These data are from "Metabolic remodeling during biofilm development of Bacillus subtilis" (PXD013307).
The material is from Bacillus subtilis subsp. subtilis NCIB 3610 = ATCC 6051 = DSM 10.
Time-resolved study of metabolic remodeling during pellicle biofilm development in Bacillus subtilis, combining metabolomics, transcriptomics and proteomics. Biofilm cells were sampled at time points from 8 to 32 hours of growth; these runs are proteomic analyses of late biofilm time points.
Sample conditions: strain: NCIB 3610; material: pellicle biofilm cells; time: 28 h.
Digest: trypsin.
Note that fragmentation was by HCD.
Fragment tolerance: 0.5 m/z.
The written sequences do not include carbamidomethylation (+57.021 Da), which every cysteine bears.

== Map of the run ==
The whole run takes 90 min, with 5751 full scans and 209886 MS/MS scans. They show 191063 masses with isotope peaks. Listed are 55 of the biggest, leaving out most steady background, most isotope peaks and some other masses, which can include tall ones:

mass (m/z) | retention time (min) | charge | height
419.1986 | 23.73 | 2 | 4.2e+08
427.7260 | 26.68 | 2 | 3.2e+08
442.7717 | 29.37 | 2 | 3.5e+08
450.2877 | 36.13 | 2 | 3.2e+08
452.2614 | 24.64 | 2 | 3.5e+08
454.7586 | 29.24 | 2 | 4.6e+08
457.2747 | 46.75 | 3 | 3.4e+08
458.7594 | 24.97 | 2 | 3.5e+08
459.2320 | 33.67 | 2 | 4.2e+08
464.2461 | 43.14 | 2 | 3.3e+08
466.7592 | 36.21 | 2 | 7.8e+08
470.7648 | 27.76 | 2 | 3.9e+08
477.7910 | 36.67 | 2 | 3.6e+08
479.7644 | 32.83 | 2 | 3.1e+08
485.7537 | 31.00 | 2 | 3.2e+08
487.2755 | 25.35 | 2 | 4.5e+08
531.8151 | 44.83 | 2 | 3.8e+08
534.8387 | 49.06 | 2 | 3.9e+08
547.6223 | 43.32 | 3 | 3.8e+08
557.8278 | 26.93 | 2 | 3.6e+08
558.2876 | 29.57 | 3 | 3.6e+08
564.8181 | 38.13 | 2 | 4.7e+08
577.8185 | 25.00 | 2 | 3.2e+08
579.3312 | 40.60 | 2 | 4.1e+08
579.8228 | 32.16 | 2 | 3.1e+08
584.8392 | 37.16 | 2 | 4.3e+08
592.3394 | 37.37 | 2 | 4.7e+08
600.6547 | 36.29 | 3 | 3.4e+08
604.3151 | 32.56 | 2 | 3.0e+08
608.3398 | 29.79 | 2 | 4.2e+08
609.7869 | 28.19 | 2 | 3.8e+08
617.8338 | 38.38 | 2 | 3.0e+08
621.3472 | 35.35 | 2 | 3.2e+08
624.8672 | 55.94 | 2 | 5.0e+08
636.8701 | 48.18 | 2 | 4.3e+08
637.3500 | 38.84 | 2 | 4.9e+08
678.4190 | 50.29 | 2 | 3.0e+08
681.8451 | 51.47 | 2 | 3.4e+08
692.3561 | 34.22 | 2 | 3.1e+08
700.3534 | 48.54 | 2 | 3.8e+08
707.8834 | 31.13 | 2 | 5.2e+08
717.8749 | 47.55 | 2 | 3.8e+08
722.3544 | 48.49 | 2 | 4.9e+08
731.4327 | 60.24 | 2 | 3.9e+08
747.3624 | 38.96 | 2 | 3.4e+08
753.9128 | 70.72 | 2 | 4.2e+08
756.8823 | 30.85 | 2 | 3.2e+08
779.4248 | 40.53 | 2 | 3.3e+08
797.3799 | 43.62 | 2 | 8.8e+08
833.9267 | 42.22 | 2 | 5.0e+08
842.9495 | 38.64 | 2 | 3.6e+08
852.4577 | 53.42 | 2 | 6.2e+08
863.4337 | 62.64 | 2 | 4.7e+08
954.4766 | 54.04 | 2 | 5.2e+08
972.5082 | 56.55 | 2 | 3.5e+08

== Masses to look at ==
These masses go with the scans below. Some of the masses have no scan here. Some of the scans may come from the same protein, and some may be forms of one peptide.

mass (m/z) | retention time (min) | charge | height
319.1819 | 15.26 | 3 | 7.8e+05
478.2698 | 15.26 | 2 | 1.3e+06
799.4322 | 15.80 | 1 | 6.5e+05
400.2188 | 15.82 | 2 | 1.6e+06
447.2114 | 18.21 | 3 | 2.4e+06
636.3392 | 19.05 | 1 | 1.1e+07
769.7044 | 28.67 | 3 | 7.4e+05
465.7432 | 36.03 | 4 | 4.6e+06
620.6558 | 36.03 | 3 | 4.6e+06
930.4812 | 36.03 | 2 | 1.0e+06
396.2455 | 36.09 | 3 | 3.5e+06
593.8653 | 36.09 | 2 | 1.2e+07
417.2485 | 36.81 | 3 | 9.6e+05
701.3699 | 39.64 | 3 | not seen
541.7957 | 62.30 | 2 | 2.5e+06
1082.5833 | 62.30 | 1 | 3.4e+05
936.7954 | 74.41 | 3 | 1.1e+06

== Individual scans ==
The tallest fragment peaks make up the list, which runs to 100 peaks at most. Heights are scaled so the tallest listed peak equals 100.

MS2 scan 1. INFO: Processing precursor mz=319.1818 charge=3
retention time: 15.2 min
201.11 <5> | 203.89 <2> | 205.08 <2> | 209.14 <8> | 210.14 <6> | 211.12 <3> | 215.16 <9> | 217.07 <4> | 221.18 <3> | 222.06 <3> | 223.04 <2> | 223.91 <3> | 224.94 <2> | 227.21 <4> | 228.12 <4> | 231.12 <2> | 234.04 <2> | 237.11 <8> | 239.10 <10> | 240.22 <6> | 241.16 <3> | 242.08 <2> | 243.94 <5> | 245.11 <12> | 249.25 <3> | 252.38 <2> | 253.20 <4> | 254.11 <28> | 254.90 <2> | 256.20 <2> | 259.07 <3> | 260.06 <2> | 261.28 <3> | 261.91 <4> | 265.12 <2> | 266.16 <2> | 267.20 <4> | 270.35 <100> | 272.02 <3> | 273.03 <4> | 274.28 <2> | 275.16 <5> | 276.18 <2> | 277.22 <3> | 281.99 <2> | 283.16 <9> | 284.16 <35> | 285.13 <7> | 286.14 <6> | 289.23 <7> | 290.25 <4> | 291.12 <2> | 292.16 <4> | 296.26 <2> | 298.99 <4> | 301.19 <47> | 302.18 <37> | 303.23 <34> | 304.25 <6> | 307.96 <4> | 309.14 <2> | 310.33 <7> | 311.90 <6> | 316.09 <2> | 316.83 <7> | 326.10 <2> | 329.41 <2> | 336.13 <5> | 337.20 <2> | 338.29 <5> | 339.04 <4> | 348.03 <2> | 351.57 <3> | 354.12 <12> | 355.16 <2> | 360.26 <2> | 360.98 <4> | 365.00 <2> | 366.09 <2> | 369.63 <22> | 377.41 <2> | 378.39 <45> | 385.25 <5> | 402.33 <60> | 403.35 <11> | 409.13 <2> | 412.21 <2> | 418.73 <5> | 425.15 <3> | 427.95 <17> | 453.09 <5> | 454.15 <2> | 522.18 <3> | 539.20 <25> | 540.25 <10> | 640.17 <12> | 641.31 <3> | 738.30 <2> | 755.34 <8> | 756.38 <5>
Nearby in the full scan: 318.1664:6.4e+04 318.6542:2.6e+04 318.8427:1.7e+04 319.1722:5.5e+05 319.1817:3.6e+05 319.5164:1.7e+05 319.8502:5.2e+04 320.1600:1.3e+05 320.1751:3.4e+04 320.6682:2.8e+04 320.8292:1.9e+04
Peak labels: {"402.33": "y3", "539.20": "y4", "270.35": "y4(2+)", "640.17": "y5", "755.34": "y6", "378.39": "y6(2+)", "427.95": "y7(2+)", "201.11": "b2", "369.63": "y6-NH3(2+) or y6-H2O(2+)", "403.35": "y3 13C", "540.25": "y4 13C", "641.31": "y5 13C"}
ID: TVDTHVKR
Conf.: 0.99
Source protein: Transcriptional regulatory protein ResD (resD, P35163)

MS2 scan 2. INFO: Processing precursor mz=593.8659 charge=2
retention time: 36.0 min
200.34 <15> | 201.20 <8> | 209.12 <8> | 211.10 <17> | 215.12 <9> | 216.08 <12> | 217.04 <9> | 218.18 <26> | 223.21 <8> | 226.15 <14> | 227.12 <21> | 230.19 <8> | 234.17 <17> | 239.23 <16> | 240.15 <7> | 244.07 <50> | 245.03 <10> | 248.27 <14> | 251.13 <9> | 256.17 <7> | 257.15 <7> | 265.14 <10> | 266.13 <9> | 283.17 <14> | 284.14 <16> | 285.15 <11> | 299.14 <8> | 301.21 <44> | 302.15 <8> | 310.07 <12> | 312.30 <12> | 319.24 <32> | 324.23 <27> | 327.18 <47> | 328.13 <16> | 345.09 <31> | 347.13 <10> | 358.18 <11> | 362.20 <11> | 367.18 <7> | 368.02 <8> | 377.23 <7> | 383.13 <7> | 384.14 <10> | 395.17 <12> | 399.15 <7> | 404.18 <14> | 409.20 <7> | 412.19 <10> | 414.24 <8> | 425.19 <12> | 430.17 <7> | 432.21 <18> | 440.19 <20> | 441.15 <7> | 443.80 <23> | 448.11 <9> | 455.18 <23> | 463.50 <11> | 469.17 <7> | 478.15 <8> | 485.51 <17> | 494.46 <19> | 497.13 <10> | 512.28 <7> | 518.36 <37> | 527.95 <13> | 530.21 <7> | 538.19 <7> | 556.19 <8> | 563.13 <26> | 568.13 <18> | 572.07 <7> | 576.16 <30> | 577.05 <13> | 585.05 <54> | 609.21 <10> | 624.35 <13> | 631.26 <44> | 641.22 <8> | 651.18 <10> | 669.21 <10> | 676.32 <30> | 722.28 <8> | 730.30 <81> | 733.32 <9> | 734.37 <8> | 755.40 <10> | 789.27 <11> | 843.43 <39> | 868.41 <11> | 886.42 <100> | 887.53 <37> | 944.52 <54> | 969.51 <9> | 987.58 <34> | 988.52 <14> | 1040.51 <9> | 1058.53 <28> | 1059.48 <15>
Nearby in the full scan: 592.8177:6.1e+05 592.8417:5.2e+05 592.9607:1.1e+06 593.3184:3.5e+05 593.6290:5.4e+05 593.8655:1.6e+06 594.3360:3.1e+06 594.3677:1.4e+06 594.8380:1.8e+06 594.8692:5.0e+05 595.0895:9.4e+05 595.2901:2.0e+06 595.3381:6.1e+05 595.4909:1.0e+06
Peak labels: {"218.18": "y2", "319.24": "y3", "432.21": "y4", "563.13": "y5", "676.32": "y6", "789.27": "y7", "886.42": "y8", "443.80": "y8(2+)", "987.58": "y9", "1058.53": "y10", "301.21": "b3", "624.35": "b6", "755.40": "b7", "868.41": "b8", "969.51": "b9", "1040.51": "b10", "414.24": "y4-H2O", "283.17": "b3-H2O", "284.14": "b3-NH3", "585.05": "parent-H2O(2+)", "887.53": "y8 13C", "988.52": "y9 13C", "1059.48": "y10 13C"}
ID: KATPIIMLTAK
Conf.: 0.99
Source protein: Transcriptional regulatory protein ResD (resD, P35163)

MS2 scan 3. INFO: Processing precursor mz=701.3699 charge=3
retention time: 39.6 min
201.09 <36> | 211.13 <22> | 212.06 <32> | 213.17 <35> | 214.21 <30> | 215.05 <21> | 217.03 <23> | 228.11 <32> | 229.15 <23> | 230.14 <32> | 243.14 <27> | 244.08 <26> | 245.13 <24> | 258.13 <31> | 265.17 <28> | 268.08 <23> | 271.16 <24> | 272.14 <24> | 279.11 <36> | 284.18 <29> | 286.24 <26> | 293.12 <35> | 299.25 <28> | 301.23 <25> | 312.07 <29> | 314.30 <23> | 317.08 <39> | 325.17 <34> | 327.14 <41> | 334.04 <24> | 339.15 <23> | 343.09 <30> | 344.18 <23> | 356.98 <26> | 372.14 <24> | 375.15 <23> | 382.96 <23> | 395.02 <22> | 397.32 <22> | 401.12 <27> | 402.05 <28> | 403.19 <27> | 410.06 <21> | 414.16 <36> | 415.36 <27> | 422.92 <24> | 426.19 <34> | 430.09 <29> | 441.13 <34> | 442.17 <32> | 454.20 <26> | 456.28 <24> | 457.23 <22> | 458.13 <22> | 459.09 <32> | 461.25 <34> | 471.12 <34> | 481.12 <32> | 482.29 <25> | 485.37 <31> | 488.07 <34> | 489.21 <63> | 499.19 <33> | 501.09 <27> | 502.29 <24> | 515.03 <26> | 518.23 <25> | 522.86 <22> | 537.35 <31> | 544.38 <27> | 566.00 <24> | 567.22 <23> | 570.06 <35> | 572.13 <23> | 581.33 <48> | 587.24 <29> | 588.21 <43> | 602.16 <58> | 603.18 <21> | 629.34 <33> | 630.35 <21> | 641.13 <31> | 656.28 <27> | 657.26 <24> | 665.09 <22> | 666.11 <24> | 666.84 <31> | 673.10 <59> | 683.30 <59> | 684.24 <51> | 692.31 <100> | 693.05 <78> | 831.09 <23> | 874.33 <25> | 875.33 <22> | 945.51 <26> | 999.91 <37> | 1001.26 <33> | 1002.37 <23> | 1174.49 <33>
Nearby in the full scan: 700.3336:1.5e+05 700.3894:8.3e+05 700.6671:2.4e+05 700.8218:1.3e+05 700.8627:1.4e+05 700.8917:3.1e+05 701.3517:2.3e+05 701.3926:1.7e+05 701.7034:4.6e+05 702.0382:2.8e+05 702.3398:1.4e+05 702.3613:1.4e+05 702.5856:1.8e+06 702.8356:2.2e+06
Peak labels: {"317.08": "y3", "339.15": "y9(3+)", "401.12": "y11(3+)", "666.84": "y12(2+)", "544.38": "b5", "602.16": "b11(2+)", "228.11": "y2-H2O", "299.25": "y3-H2O"}
ID: NVNDTQVMVSDDRVVIAVK
Conf.: 0.65
Source protein: Sporulation cortex protein CoxA (coxA, P94446), if the peptide is right

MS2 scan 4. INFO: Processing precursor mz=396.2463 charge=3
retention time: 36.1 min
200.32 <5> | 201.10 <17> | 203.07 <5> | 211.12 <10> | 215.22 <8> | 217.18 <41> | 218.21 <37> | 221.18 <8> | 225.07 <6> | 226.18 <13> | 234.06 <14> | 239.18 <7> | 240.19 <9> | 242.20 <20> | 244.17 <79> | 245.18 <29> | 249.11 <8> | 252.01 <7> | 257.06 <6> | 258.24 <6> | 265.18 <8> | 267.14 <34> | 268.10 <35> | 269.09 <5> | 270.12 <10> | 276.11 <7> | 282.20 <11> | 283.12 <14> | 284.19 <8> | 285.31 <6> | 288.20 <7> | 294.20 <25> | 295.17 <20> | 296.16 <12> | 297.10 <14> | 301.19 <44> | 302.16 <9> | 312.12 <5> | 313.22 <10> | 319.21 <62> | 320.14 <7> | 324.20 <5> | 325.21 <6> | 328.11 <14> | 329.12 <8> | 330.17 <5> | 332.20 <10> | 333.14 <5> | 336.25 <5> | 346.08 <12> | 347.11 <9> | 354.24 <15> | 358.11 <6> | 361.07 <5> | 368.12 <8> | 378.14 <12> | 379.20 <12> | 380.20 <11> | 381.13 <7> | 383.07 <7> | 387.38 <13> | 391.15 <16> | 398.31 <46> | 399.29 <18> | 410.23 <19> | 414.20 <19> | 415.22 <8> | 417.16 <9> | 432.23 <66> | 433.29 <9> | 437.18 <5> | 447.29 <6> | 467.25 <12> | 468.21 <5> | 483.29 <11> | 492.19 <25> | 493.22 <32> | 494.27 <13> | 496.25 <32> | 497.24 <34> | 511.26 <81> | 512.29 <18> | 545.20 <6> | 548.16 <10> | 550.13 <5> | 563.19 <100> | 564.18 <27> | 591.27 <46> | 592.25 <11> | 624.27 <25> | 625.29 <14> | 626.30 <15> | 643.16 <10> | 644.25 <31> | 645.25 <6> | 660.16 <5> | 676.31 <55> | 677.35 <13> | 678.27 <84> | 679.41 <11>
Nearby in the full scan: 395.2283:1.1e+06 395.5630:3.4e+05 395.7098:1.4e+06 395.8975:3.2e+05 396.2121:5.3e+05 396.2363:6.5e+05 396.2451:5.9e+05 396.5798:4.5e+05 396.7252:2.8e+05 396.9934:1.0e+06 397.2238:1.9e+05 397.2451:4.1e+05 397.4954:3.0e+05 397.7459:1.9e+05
Same neutral mass as scan 2, at another charge and at about the same time. Recurring here: that scan's b3, b6, y3, y4, y5 and y6.
Peak labels: {"319.21": "y3", "432.23": "y4", "563.19": "y5", "282.20": "y5(2+)", "676.31": "y6", "301.19": "b3", "398.31": "b4", "511.26": "b5", "624.27": "b6", "378.14": "b7(2+)", "283.12": "b3-H2O", "433.29": "y4 13C", "512.29": "b5 13C", "564.18": "y5 13C", "677.35": "y6 13C"}
ID: KATPIIMLTAK
Conf.: 0.99
Source protein: Transcriptional regulatory protein ResD (resD, P35163)

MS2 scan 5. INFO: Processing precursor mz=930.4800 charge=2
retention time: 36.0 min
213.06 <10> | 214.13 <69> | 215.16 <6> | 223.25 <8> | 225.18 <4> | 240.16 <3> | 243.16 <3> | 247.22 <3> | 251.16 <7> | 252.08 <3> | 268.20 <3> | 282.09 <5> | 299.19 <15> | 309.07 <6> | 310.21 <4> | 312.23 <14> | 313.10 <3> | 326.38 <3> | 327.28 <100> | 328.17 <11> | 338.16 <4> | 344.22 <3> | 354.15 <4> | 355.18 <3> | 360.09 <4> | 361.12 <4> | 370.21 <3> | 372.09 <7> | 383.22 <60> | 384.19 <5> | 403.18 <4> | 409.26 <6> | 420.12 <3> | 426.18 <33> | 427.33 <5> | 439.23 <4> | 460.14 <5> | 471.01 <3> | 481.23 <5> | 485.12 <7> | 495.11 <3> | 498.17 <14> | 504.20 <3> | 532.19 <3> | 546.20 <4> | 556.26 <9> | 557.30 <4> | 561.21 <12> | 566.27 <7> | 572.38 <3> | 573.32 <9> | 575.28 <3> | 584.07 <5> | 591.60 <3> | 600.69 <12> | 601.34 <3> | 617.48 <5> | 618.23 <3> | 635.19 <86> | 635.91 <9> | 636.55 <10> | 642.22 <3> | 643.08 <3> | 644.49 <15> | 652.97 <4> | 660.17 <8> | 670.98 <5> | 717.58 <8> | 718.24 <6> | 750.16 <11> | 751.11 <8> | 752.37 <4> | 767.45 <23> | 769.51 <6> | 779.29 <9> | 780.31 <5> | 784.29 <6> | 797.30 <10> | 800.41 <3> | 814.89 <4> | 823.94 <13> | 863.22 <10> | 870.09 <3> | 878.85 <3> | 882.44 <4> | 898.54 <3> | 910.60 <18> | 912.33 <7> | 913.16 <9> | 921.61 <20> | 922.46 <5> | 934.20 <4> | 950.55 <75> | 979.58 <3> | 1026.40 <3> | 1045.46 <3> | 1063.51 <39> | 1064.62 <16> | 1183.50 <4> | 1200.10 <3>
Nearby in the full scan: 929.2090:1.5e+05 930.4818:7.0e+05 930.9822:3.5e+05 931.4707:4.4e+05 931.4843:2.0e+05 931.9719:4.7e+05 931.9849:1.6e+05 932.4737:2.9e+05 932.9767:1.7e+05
Peak labels: {"312.23": "y2", "383.22": "y3", "498.17": "y4", "635.19": "y5", "750.16": "y6", "863.22": "y7", "950.55": "y8", "1063.51": "y9", "600.69": "y10(2+)", "644.49": "y11(2+)", "767.45": "y13(2+)", "823.94": "y14(2+)", "214.13": "b2", "327.28": "b3", "426.18": "b4", "573.32": "b5", "660.17": "b6", "797.30": "b7", "910.60": "b8", "481.23": "y4-NH3", "1045.46": "y9-H2O", "1183.50": "y10-NH3", "409.26": "b4-NH3", "556.26": "b5-NH3", "779.29": "b7-H2O", "979.58": "b9-H2O", "299.19": "a3", "769.51": "a7", "921.61": "parent-H2O(2+)", "384.19": "y3 13C", "427.33": "b4 13C", "557.30": "b5-NH3 13C", "1064.62": "y9 13C"}
ID: NVLVFSHLSIDHDAHR
Conf.: 0.99
Source protein: Transcriptional regulatory protein ResD (resD, P35163)

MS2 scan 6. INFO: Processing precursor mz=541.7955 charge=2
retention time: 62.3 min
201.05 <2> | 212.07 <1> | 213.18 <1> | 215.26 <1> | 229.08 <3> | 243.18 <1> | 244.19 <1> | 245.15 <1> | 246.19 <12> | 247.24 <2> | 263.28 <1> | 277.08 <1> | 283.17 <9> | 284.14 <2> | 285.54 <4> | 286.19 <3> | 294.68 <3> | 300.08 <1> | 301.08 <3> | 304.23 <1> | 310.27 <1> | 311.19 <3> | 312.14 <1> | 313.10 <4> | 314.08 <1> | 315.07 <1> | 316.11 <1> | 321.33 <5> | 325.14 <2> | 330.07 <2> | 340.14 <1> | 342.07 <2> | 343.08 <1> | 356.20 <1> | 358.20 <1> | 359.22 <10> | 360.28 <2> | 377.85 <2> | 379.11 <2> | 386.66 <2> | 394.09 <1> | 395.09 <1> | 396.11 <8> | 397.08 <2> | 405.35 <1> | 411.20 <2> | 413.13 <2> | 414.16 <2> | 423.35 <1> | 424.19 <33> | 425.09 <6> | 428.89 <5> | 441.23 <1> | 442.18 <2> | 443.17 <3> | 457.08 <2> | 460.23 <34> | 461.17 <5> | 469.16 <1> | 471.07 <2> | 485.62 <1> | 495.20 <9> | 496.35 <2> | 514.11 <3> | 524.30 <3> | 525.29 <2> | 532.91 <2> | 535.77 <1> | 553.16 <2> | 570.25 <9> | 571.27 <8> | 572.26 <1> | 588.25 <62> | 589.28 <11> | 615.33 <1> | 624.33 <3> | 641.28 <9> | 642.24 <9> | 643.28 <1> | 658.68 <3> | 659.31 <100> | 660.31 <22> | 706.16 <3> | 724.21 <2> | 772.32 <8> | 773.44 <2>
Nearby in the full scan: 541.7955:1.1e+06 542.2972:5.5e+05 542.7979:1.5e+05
Peak labels: {"359.22": "y3", "460.23": "y4", "588.25": "y5", "294.68": "y5(2+)", "659.31": "y6", "772.32": "y7", "311.19": "b2", "424.19": "b3", "495.20": "b4", "442.18": "y4-H2O", "443.17": "y4-NH3", "570.25": "y5-H2O", "641.28": "y6-H2O", "283.17": "a2", "396.11": "a3", "360.28": "y3 13C", "425.09": "b3 13C", "461.17": "y4 13C", "496.35": "b4 13C", "589.28": "y5 13C", "660.31": "y6 13C", "773.44": "y7 13C"}
ID: YFLAKTPDK
Conf.: 0.90
Source protein: Transcriptional regulatory protein ResD (resD, P35163)

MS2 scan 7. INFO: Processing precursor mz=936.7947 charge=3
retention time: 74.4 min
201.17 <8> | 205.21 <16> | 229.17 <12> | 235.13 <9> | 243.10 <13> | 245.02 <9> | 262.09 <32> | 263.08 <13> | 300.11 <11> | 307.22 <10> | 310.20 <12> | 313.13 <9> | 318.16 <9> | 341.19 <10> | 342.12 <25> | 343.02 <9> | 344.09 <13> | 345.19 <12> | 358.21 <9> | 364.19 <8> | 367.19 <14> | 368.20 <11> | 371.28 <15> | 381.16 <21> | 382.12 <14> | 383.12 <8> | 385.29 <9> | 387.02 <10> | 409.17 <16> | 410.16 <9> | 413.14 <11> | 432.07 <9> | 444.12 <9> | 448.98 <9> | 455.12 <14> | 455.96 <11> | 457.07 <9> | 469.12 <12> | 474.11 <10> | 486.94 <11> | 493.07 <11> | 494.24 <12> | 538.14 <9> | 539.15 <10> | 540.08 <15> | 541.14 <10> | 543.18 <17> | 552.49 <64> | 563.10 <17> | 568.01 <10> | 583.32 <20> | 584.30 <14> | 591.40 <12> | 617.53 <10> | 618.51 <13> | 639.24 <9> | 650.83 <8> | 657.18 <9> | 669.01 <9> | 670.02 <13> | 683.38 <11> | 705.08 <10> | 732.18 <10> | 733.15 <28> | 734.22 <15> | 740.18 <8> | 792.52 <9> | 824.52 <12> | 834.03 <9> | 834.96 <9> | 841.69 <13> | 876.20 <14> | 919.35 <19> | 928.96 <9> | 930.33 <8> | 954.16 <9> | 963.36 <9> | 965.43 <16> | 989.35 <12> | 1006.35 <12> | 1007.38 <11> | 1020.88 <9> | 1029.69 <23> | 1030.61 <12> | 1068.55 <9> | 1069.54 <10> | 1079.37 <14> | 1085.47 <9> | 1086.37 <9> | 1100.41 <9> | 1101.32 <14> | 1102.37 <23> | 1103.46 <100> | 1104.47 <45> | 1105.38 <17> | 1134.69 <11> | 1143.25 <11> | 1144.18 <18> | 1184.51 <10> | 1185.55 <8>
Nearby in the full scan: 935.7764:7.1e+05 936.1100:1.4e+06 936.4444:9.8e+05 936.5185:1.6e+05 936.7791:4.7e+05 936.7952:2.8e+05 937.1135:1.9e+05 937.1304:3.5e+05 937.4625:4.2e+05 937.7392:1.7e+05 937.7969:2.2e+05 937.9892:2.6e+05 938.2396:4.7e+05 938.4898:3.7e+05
Peak labels: {"563.10": "y4", "733.15": "y6", "1006.35": "y9", "1103.46": "y10", "552.49": "y10(2+)", "683.38": "y12(2+)", "300.11": "b3", "876.20": "b8", "1102.37": "b10", "930.33": "b17(2+)", "989.35": "b9 or y9-NH3", "734.22": "y6 13C", "1104.47": "y10 13C"}
ID: GLEANYDLILLDLMMPGTDGIEVCR
Conf.: 0.99
Source protein: Transcriptional regulatory protein ResD (resD, P35163)

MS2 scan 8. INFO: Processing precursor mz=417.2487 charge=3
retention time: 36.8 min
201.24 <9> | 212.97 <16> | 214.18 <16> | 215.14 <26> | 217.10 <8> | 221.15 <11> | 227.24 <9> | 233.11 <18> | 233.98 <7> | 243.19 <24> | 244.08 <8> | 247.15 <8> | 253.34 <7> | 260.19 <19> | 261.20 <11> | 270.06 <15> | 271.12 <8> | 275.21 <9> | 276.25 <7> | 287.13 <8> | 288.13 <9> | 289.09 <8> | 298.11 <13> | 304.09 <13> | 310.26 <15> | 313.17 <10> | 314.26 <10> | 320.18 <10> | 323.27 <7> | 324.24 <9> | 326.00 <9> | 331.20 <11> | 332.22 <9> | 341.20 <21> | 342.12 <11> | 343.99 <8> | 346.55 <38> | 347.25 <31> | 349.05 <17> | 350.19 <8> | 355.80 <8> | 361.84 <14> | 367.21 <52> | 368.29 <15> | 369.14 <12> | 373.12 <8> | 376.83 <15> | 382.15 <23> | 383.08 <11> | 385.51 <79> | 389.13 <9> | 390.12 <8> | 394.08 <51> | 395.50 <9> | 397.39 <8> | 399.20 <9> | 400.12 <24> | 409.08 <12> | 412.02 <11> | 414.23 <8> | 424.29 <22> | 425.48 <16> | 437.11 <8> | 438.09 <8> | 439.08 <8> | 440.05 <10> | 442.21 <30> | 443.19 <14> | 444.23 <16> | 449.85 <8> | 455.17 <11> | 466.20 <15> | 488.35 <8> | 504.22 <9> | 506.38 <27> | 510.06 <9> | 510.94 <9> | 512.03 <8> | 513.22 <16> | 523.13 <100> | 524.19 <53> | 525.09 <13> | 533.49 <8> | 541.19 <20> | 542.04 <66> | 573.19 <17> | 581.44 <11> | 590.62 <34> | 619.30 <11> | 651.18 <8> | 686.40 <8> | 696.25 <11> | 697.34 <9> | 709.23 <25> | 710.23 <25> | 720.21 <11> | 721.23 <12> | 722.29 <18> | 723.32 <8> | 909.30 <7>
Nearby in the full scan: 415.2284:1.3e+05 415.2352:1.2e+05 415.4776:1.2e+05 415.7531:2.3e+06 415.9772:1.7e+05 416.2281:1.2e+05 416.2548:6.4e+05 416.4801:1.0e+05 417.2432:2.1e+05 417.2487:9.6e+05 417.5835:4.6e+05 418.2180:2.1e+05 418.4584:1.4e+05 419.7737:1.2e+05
Peak labels: {"310.26": "y2", "367.21": "y3", "466.20": "y4", "523.13": "y5", "709.23": "y6", "909.30": "y8", "455.17": "y8(2+)", "341.20": "b3", "541.19": "b5", "323.27": "b3-H2O", "313.17": "a3", "414.23": "a4", "442.21": "b4 or b8(2+)", "368.29": "y3 13C"}
ID: KIVTVWGVGYK
Conf.: 0.99
Source protein: Transcriptional regulatory protein ResD (resD, P35163)

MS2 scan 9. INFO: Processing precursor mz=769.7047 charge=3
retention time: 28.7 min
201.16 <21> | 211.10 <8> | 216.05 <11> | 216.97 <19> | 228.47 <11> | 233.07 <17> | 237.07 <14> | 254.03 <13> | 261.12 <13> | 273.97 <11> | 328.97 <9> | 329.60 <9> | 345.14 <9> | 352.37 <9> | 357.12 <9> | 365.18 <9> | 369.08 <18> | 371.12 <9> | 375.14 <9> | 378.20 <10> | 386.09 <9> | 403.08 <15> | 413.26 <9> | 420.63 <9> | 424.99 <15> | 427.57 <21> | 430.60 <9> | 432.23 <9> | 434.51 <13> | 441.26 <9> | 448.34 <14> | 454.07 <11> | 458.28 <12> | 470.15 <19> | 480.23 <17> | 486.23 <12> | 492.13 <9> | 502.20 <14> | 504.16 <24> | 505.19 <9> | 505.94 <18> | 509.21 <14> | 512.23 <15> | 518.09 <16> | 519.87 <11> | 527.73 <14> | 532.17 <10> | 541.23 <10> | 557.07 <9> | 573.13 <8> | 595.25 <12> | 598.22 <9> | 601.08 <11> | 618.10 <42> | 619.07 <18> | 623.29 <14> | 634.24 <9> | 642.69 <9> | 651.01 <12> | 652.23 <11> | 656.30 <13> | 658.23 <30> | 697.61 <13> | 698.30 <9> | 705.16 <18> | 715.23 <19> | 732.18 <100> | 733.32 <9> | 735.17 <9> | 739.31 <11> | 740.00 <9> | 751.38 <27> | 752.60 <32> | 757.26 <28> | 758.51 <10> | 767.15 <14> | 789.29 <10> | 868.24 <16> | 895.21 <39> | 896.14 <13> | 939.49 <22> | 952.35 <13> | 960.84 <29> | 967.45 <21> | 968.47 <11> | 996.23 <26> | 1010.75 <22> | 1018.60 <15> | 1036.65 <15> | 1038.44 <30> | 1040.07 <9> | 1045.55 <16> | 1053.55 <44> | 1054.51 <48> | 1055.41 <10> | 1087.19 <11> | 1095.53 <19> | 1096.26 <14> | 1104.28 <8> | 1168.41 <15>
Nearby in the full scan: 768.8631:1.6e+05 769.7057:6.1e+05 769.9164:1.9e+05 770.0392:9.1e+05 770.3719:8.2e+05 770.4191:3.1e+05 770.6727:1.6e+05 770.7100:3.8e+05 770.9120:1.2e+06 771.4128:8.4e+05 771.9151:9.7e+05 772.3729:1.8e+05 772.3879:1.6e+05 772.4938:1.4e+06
Peak labels: {"403.08": "y3", "504.16": "y4", "618.10": "y5", "732.18": "y6", "895.21": "y7", "996.23": "y8", "1053.55": "y9", "1168.41": "y10", "960.84": "y17(2+)", "1018.60": "y18(2+)", "201.16": "b2", "502.20": "b5", "658.23": "b6", "757.26": "b7", "967.45": "b9", "1038.44": "b10", "519.87": "b10(2+)", "656.30": "b13(2+)", "254.03": "b3-H2O", "369.08": "b4-H2O", "739.31": "b7-H2O", "505.19": "y4 13C", "619.07": "y5 13C", "733.32": "y6 13C", "896.14": "y7 13C", "968.47": "b9 13C"}
ID: VTADDRVPLATDGTYNNTNNR
Conf.: 0.99
Source protein: Sporulation cortex protein CoxA (coxA, P94446)

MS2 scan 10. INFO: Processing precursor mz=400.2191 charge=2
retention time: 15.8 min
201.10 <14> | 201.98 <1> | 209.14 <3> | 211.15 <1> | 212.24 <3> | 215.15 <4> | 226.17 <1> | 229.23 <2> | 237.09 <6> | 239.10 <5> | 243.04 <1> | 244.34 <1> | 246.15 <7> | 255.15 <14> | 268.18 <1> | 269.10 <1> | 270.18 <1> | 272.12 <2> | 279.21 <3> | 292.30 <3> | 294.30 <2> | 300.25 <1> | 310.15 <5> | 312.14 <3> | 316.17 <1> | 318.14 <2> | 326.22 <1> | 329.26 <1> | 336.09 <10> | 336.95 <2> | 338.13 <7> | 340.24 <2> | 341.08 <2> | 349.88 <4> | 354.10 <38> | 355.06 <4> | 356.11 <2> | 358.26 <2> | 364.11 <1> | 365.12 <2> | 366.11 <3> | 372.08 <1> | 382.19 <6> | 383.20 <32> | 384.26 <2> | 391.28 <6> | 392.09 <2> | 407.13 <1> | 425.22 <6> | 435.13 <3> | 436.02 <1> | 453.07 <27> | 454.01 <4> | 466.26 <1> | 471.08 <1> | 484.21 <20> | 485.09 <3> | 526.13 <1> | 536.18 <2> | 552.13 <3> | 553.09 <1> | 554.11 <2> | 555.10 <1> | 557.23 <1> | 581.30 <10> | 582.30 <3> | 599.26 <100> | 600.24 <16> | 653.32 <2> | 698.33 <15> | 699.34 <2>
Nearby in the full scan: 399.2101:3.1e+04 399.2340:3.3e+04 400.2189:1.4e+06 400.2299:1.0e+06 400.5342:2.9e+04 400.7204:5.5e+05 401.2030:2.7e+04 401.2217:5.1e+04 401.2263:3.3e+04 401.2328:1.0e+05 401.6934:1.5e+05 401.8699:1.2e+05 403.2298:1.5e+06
Relative to scan 1, the neutral mass is about 156.10 Da lighter. The peaks in common include scan 1's b2. Shifted by that mass: scan 1's y3 to 246.15 (y2 here), y4 to 383.20 (y3 here), y5 to 484.21 (y4 here), y6 to 599.26 (y5 here).
Peak labels: {"246.15": "y2", "383.20": "y3", "484.21": "y4", "599.26": "y5", "698.33": "y6", "201.10": "b2", "581.30": "y5-H2O", "384.26": "y3 13C", "485.09": "y4 13C", "600.24": "y5 13C", "699.34": "y6 13C"}
ID: TVDTHVK
Conf.: 0.99
Source protein: Transcriptional regulatory protein ResD (resD, P35163)

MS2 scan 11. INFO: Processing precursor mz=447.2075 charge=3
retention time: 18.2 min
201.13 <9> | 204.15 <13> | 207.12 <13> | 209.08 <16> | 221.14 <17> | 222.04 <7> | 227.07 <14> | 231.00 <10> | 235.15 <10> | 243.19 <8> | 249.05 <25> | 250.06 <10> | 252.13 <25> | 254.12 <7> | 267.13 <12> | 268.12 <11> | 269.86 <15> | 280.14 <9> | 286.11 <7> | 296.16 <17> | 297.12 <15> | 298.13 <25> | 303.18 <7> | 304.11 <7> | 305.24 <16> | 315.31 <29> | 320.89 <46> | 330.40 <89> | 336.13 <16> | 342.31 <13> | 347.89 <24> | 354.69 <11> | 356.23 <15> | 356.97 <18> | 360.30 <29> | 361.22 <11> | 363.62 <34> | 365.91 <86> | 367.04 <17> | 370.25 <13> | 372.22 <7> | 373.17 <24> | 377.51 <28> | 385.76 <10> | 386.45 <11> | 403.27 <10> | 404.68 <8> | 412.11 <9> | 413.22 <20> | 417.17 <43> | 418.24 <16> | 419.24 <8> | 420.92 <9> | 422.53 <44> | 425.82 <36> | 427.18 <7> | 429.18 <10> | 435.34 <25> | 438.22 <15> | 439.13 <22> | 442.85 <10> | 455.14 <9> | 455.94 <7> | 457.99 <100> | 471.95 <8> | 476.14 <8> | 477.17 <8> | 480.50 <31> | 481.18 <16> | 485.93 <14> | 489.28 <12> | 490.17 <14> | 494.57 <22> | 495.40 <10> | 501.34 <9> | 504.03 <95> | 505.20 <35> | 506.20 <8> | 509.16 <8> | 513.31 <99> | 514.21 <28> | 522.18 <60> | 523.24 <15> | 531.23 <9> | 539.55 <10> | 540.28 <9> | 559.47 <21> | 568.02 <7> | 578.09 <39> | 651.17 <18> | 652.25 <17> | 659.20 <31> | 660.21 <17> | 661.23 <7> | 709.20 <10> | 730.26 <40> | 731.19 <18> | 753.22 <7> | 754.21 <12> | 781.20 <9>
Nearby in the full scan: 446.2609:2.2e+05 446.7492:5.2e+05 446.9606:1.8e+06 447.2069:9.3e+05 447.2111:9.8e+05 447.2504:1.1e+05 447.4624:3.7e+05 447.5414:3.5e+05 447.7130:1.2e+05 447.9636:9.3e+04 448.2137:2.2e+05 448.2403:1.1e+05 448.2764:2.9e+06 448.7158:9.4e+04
Peak labels: none made
ID: unassigned

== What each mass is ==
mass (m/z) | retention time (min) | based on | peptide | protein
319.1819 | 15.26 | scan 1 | TVDTHVKR | resD
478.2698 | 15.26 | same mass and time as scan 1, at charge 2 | TVDTHVKR | resD
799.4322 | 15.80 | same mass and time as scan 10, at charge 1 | TVDTHVK | resD
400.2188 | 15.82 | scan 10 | TVDTHVK | resD
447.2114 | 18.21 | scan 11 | no label | -
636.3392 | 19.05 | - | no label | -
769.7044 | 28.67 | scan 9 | VTADDRVPLATDGTYNNTNNR | coxA
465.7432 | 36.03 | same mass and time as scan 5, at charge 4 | NVLVFSHLSIDHDAHR | resD
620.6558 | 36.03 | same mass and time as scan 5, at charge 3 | NVLVFSHLSIDHDAHR | resD
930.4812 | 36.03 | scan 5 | NVLVFSHLSIDHDAHR | resD
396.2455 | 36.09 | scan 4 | KATPIIMLTAK | resD
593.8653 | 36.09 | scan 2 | KATPIIMLTAK | resD
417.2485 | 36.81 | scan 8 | KIVTVWGVGYK | resD
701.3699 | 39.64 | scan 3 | NVNDTQVMVSDDRVVIAVK (uncertain) | coxA, if the peptide is right
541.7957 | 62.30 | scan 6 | YFLAKTPDK | resD
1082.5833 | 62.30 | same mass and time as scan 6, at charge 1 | YFLAKTPDK | resD
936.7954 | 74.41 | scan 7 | GLEANYDLILLDLMMPGTDGIEVCR | resD

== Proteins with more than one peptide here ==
- Scans 1, 2, 4, 5, 6, 7, 8 and 10: 7 peptides of Transcriptional regulatory protein ResD (resD, P35163). These scans cover residues 46-70, 76-86, 138-153, 172-180, 202-209 and 224-234 of its 240 residues.